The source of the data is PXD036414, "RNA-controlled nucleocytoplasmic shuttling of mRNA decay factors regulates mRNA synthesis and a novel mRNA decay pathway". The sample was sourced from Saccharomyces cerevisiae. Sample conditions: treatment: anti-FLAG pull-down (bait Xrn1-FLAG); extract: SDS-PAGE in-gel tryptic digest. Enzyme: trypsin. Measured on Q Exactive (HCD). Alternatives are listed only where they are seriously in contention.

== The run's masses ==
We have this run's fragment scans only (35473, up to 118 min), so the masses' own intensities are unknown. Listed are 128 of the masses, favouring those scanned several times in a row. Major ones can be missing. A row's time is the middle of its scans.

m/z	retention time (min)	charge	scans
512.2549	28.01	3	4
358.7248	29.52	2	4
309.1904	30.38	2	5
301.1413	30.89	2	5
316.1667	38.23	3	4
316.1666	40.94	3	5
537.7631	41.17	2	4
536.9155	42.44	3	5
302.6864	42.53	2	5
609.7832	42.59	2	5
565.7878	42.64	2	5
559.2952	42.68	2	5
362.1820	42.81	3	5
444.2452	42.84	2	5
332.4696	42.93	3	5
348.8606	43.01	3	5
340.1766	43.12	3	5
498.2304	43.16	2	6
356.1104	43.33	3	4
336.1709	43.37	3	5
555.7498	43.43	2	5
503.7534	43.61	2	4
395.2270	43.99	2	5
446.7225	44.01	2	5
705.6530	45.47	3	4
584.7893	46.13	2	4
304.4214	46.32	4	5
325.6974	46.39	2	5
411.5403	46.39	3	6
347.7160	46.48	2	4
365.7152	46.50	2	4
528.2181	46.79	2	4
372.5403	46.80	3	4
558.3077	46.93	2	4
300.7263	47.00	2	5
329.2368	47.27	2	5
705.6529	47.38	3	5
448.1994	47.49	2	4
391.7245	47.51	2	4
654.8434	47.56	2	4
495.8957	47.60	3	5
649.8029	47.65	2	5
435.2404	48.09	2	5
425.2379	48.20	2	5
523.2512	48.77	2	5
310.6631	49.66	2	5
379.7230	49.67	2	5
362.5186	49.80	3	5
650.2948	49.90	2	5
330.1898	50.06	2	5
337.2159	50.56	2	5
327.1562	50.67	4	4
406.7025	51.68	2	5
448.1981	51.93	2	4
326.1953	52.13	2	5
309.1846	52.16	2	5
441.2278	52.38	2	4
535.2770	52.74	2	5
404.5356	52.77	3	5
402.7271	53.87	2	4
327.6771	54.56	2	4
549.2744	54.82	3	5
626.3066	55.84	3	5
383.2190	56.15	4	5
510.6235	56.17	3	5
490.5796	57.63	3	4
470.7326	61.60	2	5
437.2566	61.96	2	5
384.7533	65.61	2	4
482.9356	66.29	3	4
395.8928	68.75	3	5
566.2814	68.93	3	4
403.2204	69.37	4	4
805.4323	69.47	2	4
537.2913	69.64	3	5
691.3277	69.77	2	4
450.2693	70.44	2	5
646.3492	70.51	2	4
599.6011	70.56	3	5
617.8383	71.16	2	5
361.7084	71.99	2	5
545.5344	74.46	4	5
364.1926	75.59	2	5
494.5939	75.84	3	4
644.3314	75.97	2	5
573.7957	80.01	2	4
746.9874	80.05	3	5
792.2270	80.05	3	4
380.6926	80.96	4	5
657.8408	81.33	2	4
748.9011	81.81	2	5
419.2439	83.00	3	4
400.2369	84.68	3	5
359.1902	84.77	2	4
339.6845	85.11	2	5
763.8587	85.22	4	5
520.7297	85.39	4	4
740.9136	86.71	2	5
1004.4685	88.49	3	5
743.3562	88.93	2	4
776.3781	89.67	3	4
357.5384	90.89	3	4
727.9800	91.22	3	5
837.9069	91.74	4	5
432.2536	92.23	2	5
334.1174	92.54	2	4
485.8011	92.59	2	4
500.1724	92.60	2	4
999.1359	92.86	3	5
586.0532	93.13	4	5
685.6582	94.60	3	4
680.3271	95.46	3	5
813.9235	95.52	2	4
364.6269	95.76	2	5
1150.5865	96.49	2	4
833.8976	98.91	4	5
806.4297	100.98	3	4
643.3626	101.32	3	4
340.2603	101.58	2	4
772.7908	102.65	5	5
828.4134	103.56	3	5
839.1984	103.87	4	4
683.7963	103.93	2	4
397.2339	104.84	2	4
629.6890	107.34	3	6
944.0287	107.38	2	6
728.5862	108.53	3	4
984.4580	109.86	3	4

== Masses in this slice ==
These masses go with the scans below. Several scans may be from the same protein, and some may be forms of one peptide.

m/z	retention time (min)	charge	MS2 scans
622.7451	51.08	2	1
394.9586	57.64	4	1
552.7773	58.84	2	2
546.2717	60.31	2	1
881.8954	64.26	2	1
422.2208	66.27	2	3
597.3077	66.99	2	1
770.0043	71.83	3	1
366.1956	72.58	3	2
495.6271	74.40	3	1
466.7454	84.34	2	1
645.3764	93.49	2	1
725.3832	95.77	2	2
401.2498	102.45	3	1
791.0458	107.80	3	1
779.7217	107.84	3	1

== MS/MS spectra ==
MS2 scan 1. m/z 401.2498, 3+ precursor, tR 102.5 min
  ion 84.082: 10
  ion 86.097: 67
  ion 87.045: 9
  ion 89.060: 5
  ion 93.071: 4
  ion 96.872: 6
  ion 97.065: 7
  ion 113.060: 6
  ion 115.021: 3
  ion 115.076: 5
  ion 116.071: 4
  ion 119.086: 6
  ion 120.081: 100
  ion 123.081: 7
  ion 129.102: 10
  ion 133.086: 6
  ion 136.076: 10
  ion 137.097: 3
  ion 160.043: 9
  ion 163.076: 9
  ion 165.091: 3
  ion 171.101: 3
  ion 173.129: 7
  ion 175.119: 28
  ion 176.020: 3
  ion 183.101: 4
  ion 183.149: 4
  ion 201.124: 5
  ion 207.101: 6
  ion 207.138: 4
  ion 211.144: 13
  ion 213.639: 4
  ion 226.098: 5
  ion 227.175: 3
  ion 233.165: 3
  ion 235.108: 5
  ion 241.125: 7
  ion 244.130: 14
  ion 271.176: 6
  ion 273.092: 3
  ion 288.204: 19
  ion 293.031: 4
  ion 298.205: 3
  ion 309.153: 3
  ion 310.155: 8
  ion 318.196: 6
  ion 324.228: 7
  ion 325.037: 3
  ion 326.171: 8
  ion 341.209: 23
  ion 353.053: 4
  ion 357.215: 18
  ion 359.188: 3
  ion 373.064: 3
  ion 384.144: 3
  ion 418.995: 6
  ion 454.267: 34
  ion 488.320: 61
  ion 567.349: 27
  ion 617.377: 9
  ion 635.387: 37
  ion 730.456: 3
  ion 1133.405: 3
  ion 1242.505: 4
Top candidate: KDPLLFSILR [high, 99%]
Ions assigned:
Imm-F	120.081
Imm-L/I	86.097
y4	488.320
y5	635.387
b4	454.267
y1	175.119
b5	567.349
y2	288.204
b2	244.130
int(PL)	211.144
Imm-K-NH3	84.082
y5-H2O	617.377
int(DPL)	326.171
int(PLL)	324.228
int(SI-CO)	173.129
y2-NH3	271.176
y5++	318.196
int(SI)	201.124
int(FS)	235.108
int(PL-CO)	183.149
int(LL)	227.175
y6-H2O	730.456

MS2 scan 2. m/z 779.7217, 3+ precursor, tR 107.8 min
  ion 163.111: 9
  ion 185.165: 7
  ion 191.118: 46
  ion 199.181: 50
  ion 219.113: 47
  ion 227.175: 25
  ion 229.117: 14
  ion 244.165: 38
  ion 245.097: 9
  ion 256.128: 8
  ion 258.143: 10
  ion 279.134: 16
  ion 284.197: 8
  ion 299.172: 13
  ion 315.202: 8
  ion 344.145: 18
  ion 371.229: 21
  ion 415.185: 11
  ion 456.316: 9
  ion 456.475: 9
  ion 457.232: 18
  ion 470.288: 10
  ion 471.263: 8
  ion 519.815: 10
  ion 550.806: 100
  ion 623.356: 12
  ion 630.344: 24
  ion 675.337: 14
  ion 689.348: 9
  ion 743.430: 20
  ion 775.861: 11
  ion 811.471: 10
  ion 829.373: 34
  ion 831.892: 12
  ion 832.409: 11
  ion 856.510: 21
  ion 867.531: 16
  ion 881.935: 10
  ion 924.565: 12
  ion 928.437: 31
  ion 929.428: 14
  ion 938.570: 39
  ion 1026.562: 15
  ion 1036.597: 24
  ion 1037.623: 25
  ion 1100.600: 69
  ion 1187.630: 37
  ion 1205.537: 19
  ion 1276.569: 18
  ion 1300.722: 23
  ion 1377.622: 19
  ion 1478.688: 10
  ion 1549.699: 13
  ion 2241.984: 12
Top candidate: AFIDEVIATTANYVSDEDHVK [fairly high, 90%]
Ions assigned:
b2	219.113
a2	191.118
y7	829.373
y8	928.437
y12	1377.622
y10	1205.537
y11	1276.569
int(DEV)	344.145
b6	675.337
y14	1549.699
y15++	831.892
y7++	415.185
y13	1478.688
int(VIA)	284.197

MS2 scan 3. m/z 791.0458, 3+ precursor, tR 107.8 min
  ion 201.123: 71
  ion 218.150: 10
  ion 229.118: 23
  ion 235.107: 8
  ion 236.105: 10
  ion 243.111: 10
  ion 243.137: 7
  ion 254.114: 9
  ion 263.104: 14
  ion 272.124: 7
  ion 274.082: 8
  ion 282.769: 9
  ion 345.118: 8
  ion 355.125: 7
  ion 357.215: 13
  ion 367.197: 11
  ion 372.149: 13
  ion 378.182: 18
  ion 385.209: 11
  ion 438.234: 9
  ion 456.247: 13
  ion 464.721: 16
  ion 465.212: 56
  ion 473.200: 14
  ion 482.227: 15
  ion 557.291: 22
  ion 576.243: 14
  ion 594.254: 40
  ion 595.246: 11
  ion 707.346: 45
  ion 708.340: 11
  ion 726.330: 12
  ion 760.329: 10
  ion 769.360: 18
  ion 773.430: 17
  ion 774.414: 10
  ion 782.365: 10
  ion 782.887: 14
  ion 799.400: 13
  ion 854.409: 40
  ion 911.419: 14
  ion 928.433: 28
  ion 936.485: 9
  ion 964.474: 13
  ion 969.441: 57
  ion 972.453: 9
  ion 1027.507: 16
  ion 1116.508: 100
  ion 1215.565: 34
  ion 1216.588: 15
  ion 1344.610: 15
Top candidate: DLPSSIATNQEVFDFLESC(cam)AK [high, 99%]
Ions assigned:
y9	1116.508
a2	201.123
y8	969.441
y4	465.212
y6	707.346
y5	594.254
y7	854.409
y10	1215.565
b2	229.118
int(PSSIAT)	557.291
y3	378.182
b10	1027.507
y11	1344.610
b5-H2O	482.227
int(TNQE)	473.200
int(FD)	263.104
y5-H2O	576.243
int(PSSIA)	456.247
int(NQE)	372.149
int(LPSS)	385.209
y2	218.150
int(NQ)	243.111
int(PSS-H2O)	254.114
int(FD-CO)	235.107
int(PSS)	272.124

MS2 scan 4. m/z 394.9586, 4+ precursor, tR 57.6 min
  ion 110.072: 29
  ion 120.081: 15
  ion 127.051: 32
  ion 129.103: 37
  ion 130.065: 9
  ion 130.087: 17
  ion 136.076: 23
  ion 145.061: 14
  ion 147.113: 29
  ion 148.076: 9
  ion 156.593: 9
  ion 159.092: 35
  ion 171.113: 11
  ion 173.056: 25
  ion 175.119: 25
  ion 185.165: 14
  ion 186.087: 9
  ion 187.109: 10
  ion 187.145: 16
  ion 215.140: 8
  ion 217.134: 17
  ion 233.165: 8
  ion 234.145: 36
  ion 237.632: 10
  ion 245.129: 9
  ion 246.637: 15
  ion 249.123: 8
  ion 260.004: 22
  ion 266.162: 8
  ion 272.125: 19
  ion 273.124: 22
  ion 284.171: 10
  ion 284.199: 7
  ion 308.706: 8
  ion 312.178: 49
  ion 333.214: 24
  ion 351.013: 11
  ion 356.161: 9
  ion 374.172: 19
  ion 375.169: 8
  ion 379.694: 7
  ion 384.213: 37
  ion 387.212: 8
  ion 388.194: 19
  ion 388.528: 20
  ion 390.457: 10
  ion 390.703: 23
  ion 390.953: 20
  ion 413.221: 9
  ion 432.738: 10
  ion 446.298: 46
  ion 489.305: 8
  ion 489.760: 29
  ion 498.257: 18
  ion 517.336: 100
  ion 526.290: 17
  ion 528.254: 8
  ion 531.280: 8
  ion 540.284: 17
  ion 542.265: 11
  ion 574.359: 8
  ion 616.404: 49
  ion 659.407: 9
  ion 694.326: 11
Top candidate: ERPIRDPNTWHR [high, 99%]
Ions assigned:
y2	312.178
b6++	384.213
Imm-W	159.092
b8++	489.760
Imm-H	110.072
y1	175.119
prec-NH3++++	390.703
prec-NH3++++ isotope	390.953
y3	498.257
b9++	540.284
prec-H2O++++	390.457
b7++	432.738
y2++	156.593
b9-H2O++	531.280
Likely co-fragmented peptide: GDVALVSK [z=2] - y1 147.113, b2 173.056, y2 234.145, b3 272.125, y3 333.214, y4 446.298, y5 517.336, y6 616.404

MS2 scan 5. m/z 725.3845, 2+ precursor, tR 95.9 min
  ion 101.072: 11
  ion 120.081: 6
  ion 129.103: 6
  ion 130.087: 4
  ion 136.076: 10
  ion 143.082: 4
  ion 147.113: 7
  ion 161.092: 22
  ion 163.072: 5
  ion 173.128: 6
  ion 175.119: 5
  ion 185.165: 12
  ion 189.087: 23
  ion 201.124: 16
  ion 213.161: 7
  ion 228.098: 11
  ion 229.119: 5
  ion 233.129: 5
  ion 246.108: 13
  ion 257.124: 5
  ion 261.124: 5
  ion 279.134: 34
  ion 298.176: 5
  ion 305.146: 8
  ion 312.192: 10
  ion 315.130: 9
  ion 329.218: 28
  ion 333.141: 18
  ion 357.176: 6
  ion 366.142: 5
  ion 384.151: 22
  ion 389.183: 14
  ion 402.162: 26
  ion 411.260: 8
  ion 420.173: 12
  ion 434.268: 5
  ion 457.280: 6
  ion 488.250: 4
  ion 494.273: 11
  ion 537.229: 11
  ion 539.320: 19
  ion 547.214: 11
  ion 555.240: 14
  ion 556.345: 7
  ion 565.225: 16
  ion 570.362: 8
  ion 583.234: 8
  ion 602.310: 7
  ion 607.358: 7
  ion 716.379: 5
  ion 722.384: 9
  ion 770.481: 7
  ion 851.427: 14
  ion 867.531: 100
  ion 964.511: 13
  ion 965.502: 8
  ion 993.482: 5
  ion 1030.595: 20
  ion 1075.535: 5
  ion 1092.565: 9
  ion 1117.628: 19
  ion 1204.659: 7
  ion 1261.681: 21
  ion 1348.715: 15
Top candidate: TVKQLIM(ox)ESQEK [fairly high, 90%]
Ions assigned:
b3	329.218
b2	201.124
y11	1348.715
Imm-Q	101.072
b3-NH3	312.192
b5	570.362
y1	147.113
a2	173.128
y1-H2O	129.103
b4	457.280
prec-H2O++	716.379
y1-NH3	130.087
y8-H2O++	488.250

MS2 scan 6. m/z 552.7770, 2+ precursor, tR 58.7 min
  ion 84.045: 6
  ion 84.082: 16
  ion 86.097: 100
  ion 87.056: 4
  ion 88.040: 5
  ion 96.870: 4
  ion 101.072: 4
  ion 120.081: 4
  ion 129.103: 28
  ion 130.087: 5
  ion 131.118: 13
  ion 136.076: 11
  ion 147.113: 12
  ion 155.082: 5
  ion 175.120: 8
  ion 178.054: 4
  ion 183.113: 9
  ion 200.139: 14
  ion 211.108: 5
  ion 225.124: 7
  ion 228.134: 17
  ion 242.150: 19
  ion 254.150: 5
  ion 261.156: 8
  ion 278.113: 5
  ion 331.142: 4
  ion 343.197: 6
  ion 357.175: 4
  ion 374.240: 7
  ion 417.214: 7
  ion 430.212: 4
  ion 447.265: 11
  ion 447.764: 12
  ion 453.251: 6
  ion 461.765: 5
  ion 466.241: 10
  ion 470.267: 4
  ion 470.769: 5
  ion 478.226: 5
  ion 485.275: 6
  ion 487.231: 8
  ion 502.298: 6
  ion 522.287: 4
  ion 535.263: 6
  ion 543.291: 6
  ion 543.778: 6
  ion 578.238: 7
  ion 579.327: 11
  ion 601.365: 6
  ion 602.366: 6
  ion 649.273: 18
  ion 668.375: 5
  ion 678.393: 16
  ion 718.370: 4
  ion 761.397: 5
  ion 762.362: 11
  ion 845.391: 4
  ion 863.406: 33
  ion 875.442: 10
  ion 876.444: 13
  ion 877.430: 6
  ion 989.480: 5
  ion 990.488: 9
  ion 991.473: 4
Top candidate: LQTLAENC(cam)R [high, 99%]
Ions assigned:
Imm-L/I	86.097
y7	863.406
b2	242.150
y5	649.273
y6	762.362
y1	175.120
y8-H2O++	487.231
b2-NH3	225.124
y4	578.238
Imm-E-H2O	84.045
b3	343.197
prec-H2O++	543.778
Imm-Q	101.072
Imm-N	87.056
y7-H2O	845.391
y8	991.473

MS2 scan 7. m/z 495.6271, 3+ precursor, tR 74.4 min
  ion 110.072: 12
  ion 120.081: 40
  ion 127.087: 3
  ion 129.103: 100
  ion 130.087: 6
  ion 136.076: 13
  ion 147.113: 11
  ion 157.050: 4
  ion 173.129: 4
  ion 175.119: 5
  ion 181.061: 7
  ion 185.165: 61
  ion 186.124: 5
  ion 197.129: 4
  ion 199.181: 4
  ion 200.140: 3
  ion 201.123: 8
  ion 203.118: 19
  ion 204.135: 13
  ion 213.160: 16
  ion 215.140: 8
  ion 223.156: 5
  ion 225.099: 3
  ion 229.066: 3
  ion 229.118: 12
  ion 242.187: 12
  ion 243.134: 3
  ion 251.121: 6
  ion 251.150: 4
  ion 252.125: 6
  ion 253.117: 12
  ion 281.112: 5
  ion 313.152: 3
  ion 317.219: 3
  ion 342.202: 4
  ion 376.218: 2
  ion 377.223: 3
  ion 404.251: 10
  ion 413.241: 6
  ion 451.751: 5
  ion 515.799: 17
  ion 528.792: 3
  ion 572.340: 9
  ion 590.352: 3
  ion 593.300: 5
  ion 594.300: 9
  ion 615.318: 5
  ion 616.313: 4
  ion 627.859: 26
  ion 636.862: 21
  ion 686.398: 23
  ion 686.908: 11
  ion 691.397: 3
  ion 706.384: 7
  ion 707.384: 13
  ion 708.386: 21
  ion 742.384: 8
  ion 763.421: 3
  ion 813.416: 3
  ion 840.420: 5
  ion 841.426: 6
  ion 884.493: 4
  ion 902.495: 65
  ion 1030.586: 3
Top candidate: IVELKPNTSVSLGK [high, 99%]
Ions assigned:
y1-H2O	129.103
y9	902.495
a2	185.165
y12-H2O++	627.859
y13++	686.398
y12++	636.862
y10++	515.799
b2	213.160
y2	204.135
int(VE)	229.118
int(LK)	242.187
y1	147.113
y4	404.251
y11++	572.340
int(EL-CO)	215.140
int(SL)	201.123
y1-NH3	130.087
y2-H2O	186.124
y9++	451.751
int(SL-CO)	173.129
b3	342.202
y3	317.219
y10	1030.586
y7	691.397
y6	590.352
int(EL)	243.134
int(PNT)	313.152

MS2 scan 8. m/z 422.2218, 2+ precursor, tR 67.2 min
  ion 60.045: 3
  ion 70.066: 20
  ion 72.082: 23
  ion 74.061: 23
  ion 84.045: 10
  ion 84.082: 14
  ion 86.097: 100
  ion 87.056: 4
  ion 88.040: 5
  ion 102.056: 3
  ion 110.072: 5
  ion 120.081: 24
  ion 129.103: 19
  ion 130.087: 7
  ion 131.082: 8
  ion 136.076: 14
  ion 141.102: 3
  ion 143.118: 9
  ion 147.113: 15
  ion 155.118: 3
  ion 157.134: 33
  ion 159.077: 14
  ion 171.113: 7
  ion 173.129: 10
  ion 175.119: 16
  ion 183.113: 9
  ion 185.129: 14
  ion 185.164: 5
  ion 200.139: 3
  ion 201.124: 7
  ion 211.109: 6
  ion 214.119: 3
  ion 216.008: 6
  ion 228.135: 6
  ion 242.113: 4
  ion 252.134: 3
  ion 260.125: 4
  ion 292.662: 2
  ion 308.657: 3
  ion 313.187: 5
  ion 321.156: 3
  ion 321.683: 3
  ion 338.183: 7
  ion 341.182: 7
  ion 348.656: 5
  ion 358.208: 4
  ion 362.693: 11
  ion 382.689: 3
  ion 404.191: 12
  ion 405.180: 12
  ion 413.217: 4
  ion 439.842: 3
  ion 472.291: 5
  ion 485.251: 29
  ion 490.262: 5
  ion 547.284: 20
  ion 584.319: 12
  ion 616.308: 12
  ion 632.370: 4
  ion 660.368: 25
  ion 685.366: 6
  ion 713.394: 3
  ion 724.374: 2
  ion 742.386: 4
Top candidate: TGTVFYR [high, 99%]
Ions assigned:
y3	485.251
Imm-F	120.081
Imm-V	72.082
a1	74.061
y1	175.119
b2	159.077
Imm-Y	136.076
y4	584.319
y6-H2O++	362.693
a2	131.082
y2	338.183
b4-H2O	341.182
y5	685.366
b3-H2O	242.113
b3	260.125
prec-H2O++	413.217
y6	742.386
y2-NH3	321.156
y4++	292.662
y6-H2O	724.374

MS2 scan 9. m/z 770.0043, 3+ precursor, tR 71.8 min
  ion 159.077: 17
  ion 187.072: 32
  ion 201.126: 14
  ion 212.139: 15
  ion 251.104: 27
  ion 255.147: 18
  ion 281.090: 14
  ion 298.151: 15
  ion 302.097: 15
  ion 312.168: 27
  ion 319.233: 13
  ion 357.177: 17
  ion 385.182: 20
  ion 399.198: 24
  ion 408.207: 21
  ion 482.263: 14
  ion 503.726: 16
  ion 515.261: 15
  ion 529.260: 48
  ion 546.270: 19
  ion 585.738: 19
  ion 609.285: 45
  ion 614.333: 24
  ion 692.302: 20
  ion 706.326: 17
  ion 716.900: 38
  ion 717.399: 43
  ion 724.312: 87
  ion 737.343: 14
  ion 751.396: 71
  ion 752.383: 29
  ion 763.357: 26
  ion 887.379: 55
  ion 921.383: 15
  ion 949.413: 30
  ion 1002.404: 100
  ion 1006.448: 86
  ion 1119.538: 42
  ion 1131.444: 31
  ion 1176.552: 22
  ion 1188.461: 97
Top candidate: KDLYNEGEGLGEDYDSNSSSK with an M+1 precursor [high, 99%]
Ions assigned:
y9	1002.404
y11	1188.461
y7	724.312
b9	1006.448
y8	887.379
y6	609.285
b10	1119.538
int(EG)	187.072
y10	1131.444
b8	949.413
b6	763.357
b11	1176.552
y4	408.207
y11-H2O++	585.738
int(GEGL)	357.177
int(EG-CO)	159.077
b9++	503.726
int(GED)	302.097

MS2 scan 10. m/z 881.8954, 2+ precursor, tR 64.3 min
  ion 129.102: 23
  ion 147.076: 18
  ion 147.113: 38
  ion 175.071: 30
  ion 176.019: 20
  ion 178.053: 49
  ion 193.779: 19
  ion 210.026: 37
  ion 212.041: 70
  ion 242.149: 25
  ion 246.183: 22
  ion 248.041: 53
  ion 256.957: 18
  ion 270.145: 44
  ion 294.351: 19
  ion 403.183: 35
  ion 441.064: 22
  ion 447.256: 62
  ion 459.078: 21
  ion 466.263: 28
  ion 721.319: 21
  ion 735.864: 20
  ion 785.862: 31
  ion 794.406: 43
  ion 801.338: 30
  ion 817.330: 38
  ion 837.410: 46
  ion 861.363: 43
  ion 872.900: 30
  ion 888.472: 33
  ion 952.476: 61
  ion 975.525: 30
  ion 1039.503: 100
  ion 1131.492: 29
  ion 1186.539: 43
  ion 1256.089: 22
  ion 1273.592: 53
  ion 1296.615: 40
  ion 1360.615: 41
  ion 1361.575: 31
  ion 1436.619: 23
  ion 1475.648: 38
Top candidate: SSLDSSM(ox)SASSM(ox)ISNVK [high, 99%]
Ions assigned:
y10	1039.503
y4	447.256
y9	952.476
y12	1273.592
b3-H2O	270.145
y11	1186.539
y7	794.406
y13	1360.615
y13-CH4SO	1296.615
y14	1475.648
y1	147.113
b4	403.183
y15-H2O++	785.862
prec-H2O++	872.900
b2	175.071
y1-H2O	129.102
y2	246.183
a2	147.076

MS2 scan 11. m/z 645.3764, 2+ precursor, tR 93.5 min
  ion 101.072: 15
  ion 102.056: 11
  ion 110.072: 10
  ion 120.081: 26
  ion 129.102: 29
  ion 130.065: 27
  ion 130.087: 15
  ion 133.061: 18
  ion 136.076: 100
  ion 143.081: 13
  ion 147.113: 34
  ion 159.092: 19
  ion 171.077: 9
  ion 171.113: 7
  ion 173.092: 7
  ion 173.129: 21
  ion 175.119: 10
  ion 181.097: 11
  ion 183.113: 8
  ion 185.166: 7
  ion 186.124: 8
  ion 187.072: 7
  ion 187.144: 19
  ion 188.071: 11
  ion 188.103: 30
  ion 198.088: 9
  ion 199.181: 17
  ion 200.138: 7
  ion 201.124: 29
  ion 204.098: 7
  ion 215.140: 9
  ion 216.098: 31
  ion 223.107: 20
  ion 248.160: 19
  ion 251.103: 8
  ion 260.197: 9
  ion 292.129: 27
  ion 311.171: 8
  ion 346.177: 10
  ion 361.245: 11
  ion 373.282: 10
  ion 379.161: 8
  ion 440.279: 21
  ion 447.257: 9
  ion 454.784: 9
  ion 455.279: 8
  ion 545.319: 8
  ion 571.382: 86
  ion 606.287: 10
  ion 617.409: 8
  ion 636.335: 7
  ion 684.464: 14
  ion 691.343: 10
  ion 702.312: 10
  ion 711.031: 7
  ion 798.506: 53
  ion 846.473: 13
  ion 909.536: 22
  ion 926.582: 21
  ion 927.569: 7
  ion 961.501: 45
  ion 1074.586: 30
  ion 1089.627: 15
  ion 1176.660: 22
Top candidate: ISYQNIPLLTK [high, 99%]
Ions assigned:
Imm-Y	136.076
y5	571.382
y7	798.506
y1	147.113
y1-H2O	129.102
b2	201.124
int(YQ)	292.129
y10	1176.660
y8-NH3	909.536
a2	173.129
int(SY-CO)	223.107
y2	248.160
int(LT-CO)	187.144
Imm-Q	101.072
y9	1089.627
y1-NH3	130.087
y6	684.464
y3	361.245
b5	606.287
b3-H2O	346.177
y8-H2O++	454.784
int(LT)	215.140
y9++	545.319
y8-NH3++	455.279
int(SY)	251.103
int(SYQ)	379.161
b2-H2O	183.113

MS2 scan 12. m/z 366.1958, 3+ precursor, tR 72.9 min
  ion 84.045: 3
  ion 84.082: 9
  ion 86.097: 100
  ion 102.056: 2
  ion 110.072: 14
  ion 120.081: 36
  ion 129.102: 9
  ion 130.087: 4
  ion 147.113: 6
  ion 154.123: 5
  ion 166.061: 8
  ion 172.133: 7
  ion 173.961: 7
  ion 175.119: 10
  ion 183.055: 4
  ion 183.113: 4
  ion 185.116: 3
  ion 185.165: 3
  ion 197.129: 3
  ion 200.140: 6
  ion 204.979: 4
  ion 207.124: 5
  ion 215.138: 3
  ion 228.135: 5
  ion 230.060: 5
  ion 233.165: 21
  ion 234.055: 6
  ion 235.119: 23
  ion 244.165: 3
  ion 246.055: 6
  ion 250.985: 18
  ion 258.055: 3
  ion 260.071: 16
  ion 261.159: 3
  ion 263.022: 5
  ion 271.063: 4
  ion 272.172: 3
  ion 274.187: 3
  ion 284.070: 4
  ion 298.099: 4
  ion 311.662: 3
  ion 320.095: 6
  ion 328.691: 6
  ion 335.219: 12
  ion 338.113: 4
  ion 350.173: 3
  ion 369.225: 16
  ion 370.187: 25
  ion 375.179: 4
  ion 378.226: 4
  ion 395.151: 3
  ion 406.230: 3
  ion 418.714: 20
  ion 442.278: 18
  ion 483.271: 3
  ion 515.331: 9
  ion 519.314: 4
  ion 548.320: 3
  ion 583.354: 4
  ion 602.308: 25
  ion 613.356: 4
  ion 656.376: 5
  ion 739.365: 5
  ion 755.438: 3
Top candidate: LFPHC(cam)PLGR [high, 99%]
Ions assigned:
Imm-L/I	86.097
Imm-F	120.081
y6++	370.187
y5	602.308
int(PH)	235.119
a2	233.165
y7++	418.714
y4	442.278
Imm-H	110.072
y1	175.119
int(PH-CO)	207.124
y6	739.365
int(HC(cam))	298.099
int(PHC(cam))	395.151
b2	261.159

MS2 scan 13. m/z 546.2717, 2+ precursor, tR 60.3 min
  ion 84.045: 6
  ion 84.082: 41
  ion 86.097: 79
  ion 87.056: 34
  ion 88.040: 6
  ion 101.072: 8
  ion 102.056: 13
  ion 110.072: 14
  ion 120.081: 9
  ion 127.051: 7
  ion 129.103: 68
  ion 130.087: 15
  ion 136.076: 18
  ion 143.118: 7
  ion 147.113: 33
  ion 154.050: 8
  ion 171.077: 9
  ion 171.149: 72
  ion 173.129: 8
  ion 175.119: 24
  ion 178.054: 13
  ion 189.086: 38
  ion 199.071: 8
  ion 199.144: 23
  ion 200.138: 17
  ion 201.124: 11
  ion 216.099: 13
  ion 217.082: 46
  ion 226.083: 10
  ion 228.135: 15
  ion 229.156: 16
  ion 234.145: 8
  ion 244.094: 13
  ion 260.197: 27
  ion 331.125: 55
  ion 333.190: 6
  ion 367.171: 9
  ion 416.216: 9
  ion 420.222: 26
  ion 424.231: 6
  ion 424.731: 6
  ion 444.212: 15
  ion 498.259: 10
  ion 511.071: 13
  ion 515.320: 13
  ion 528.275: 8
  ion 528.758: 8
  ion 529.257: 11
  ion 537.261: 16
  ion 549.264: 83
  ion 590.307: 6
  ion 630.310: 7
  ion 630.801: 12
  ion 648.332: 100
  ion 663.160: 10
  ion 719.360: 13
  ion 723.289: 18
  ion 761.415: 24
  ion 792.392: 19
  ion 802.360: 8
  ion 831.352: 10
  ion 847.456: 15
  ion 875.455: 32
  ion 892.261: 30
Top candidate: SENLVESASR [high, 99%]
Ions assigned:
y6	648.332
y5	549.264
Imm-L/I	86.097
b3	331.125
b2	217.082
a2	189.086
Imm-N	87.056
y8	875.455
y4	420.222
y7	761.415
y1	175.119
int(NL-CO)	200.138
prec-H2O++	537.261
b4	444.212
int(NL)	228.135
int(EN-CO)	216.099
Imm-E	102.056
int(EN)	244.094
int(EN-H2O)	226.083
a4	416.216
b2-H2O	199.071
Imm-E-H2O	84.045
y3	333.190

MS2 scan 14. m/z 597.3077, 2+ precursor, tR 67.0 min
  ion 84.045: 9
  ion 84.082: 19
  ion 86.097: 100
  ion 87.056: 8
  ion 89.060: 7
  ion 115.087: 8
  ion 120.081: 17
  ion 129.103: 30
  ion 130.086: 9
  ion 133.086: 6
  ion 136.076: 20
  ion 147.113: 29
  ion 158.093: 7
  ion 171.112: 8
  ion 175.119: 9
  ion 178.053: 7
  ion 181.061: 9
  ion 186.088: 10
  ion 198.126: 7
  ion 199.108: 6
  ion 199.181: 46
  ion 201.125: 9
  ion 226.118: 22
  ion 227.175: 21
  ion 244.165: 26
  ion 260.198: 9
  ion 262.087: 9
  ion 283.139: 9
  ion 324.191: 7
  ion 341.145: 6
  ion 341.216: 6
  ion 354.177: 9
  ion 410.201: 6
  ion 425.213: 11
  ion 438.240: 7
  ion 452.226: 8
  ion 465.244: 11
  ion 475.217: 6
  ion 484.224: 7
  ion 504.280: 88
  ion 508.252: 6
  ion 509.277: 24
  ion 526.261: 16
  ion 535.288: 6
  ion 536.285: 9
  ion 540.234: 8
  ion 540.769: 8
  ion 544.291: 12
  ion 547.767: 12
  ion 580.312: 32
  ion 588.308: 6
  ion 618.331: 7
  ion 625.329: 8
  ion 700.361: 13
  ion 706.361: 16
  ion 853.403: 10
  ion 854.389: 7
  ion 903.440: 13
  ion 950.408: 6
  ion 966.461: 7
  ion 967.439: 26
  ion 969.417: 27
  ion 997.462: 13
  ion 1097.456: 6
Top candidate: LLNM(ox)TTDEIK [high, 99%]
Ions assigned:
Imm-L/I	86.097
a2	199.181
y1-H2O	129.103
y1	147.113
y8	967.439
b2	227.175
Imm-K-NH3	84.082
y6	706.361
y8-CH4SO	903.440
y7	853.403
y2	260.198
y1-NH3	130.086
Imm-E-H2O	84.045
y8-CH4SO++	452.226
Imm-N	87.056
y9++	540.769
y8++	484.224
b3-NH3	324.191
b3	341.216
y8-H2O++	475.217
prec-H2O++	588.308
y8-NH3	950.408

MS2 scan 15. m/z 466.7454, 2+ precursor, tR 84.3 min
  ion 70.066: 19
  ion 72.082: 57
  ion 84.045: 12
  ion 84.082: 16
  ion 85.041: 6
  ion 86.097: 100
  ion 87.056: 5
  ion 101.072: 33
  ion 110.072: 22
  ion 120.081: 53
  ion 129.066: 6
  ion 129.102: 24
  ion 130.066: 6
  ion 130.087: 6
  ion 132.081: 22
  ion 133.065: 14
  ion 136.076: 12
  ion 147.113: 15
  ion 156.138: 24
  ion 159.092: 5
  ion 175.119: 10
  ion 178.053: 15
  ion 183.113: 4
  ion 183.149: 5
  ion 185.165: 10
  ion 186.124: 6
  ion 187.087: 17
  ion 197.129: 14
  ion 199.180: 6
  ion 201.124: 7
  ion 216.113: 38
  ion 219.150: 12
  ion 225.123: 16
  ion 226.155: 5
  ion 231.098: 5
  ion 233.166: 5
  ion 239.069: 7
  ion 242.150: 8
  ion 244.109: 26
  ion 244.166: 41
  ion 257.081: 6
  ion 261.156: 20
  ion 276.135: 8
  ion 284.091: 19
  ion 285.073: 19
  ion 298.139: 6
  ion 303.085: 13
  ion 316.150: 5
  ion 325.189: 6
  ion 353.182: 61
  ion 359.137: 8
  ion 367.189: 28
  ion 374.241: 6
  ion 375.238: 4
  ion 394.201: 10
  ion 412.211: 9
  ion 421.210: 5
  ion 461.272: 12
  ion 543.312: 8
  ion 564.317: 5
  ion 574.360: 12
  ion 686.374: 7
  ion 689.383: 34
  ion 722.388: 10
Top candidate: GWDLSINK [high, 99%]
Ions assigned:
Imm-L/I	86.097
a2	216.113
y6	689.383
b2	244.109
y1-H2O	129.102
y2	261.156
Imm-K-NH3	84.082
y1	147.113
y5	574.360
y4	461.272
b3	359.137
y1-NH3	130.087
y3	374.241
int(DLS-H2O)	298.139
Imm-W	159.092
int(DLS)	316.150
Imm-N	87.056

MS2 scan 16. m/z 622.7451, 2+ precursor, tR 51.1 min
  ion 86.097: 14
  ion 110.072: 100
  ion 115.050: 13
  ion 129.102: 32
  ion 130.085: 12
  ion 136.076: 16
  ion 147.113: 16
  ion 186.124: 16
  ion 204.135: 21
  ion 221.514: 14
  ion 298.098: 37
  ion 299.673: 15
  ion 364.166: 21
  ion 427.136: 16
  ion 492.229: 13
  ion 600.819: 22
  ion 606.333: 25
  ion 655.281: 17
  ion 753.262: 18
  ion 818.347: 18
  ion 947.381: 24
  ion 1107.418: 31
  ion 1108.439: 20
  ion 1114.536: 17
Top candidate: HC(cam)EYYQC(cam)GK [high, 99%]
Ions assigned:
Imm-H	110.072
b2	298.098
y1-H2O	129.102
y8	1107.418
y7	947.381
y3	364.166
y2	204.135
b5	753.262
y6	818.347
y5	655.281
Imm-Y	136.076
y1	147.113
b3	427.136
y2-H2O	186.124
y4	492.229
y1-NH3	130.085

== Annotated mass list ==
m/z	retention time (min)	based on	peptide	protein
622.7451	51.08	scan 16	HC(cam)EYYQC(cam)GK	FKS1 (or a close relative)
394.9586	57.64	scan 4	ERPIRDPNTWHR	VTC2
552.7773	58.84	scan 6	LQTLAENC(cam)R	LYS2
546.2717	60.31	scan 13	SENLVESASR	NMD2
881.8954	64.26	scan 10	SSLDSSM(ox)SASSM(ox)ISNVK	VTC2
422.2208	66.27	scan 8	TGTVFYR	MNN1
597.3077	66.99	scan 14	LLNM(ox)TTDEIK	HUL5
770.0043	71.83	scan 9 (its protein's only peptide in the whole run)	KDLYNEGEGLGEDYDSNSSSK with an M+1 precursor	YNL050C (rests on one peptide)
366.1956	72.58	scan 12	LFPHC(cam)PLGR	NAB2
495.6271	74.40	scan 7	IVELKPNTSVSLGK	GCD10
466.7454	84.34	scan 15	GWDLSINK	YCK2
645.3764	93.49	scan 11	ISYQNIPLLTK	NMD2
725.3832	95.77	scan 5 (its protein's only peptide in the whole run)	TVKQLIM(ox)ESQEK	NSL1 (rests on one peptide)
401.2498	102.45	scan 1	KDPLLFSILR	NMD2
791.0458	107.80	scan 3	DLPSSIATNQEVFDFLESC(cam)AK	ACO2
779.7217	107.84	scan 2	AFIDEVIATTANYVSDEDHVK	HUL5

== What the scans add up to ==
- Scans 1, 11 and 13: 3 peptides of Nonsense-mediated mRNA decay protein 2 (NMD2, P38798). These scans cover residues 179-188, 624-634 and 794-803 of its 1089 residues.
- Scans 2 and 14: 2 peptides of E3 ubiquitin-protein ligase HUL5 (HUL5, P53119). These scans cover residues 273-293 and 701-710 of its 910 residues.
- Scans 4 and 10: 2 peptides of Vacuolar transporter chaperone complex subunit 2 (VTC2, P43585). These scans cover residues 436-447 and 480-496 of its 828 residues.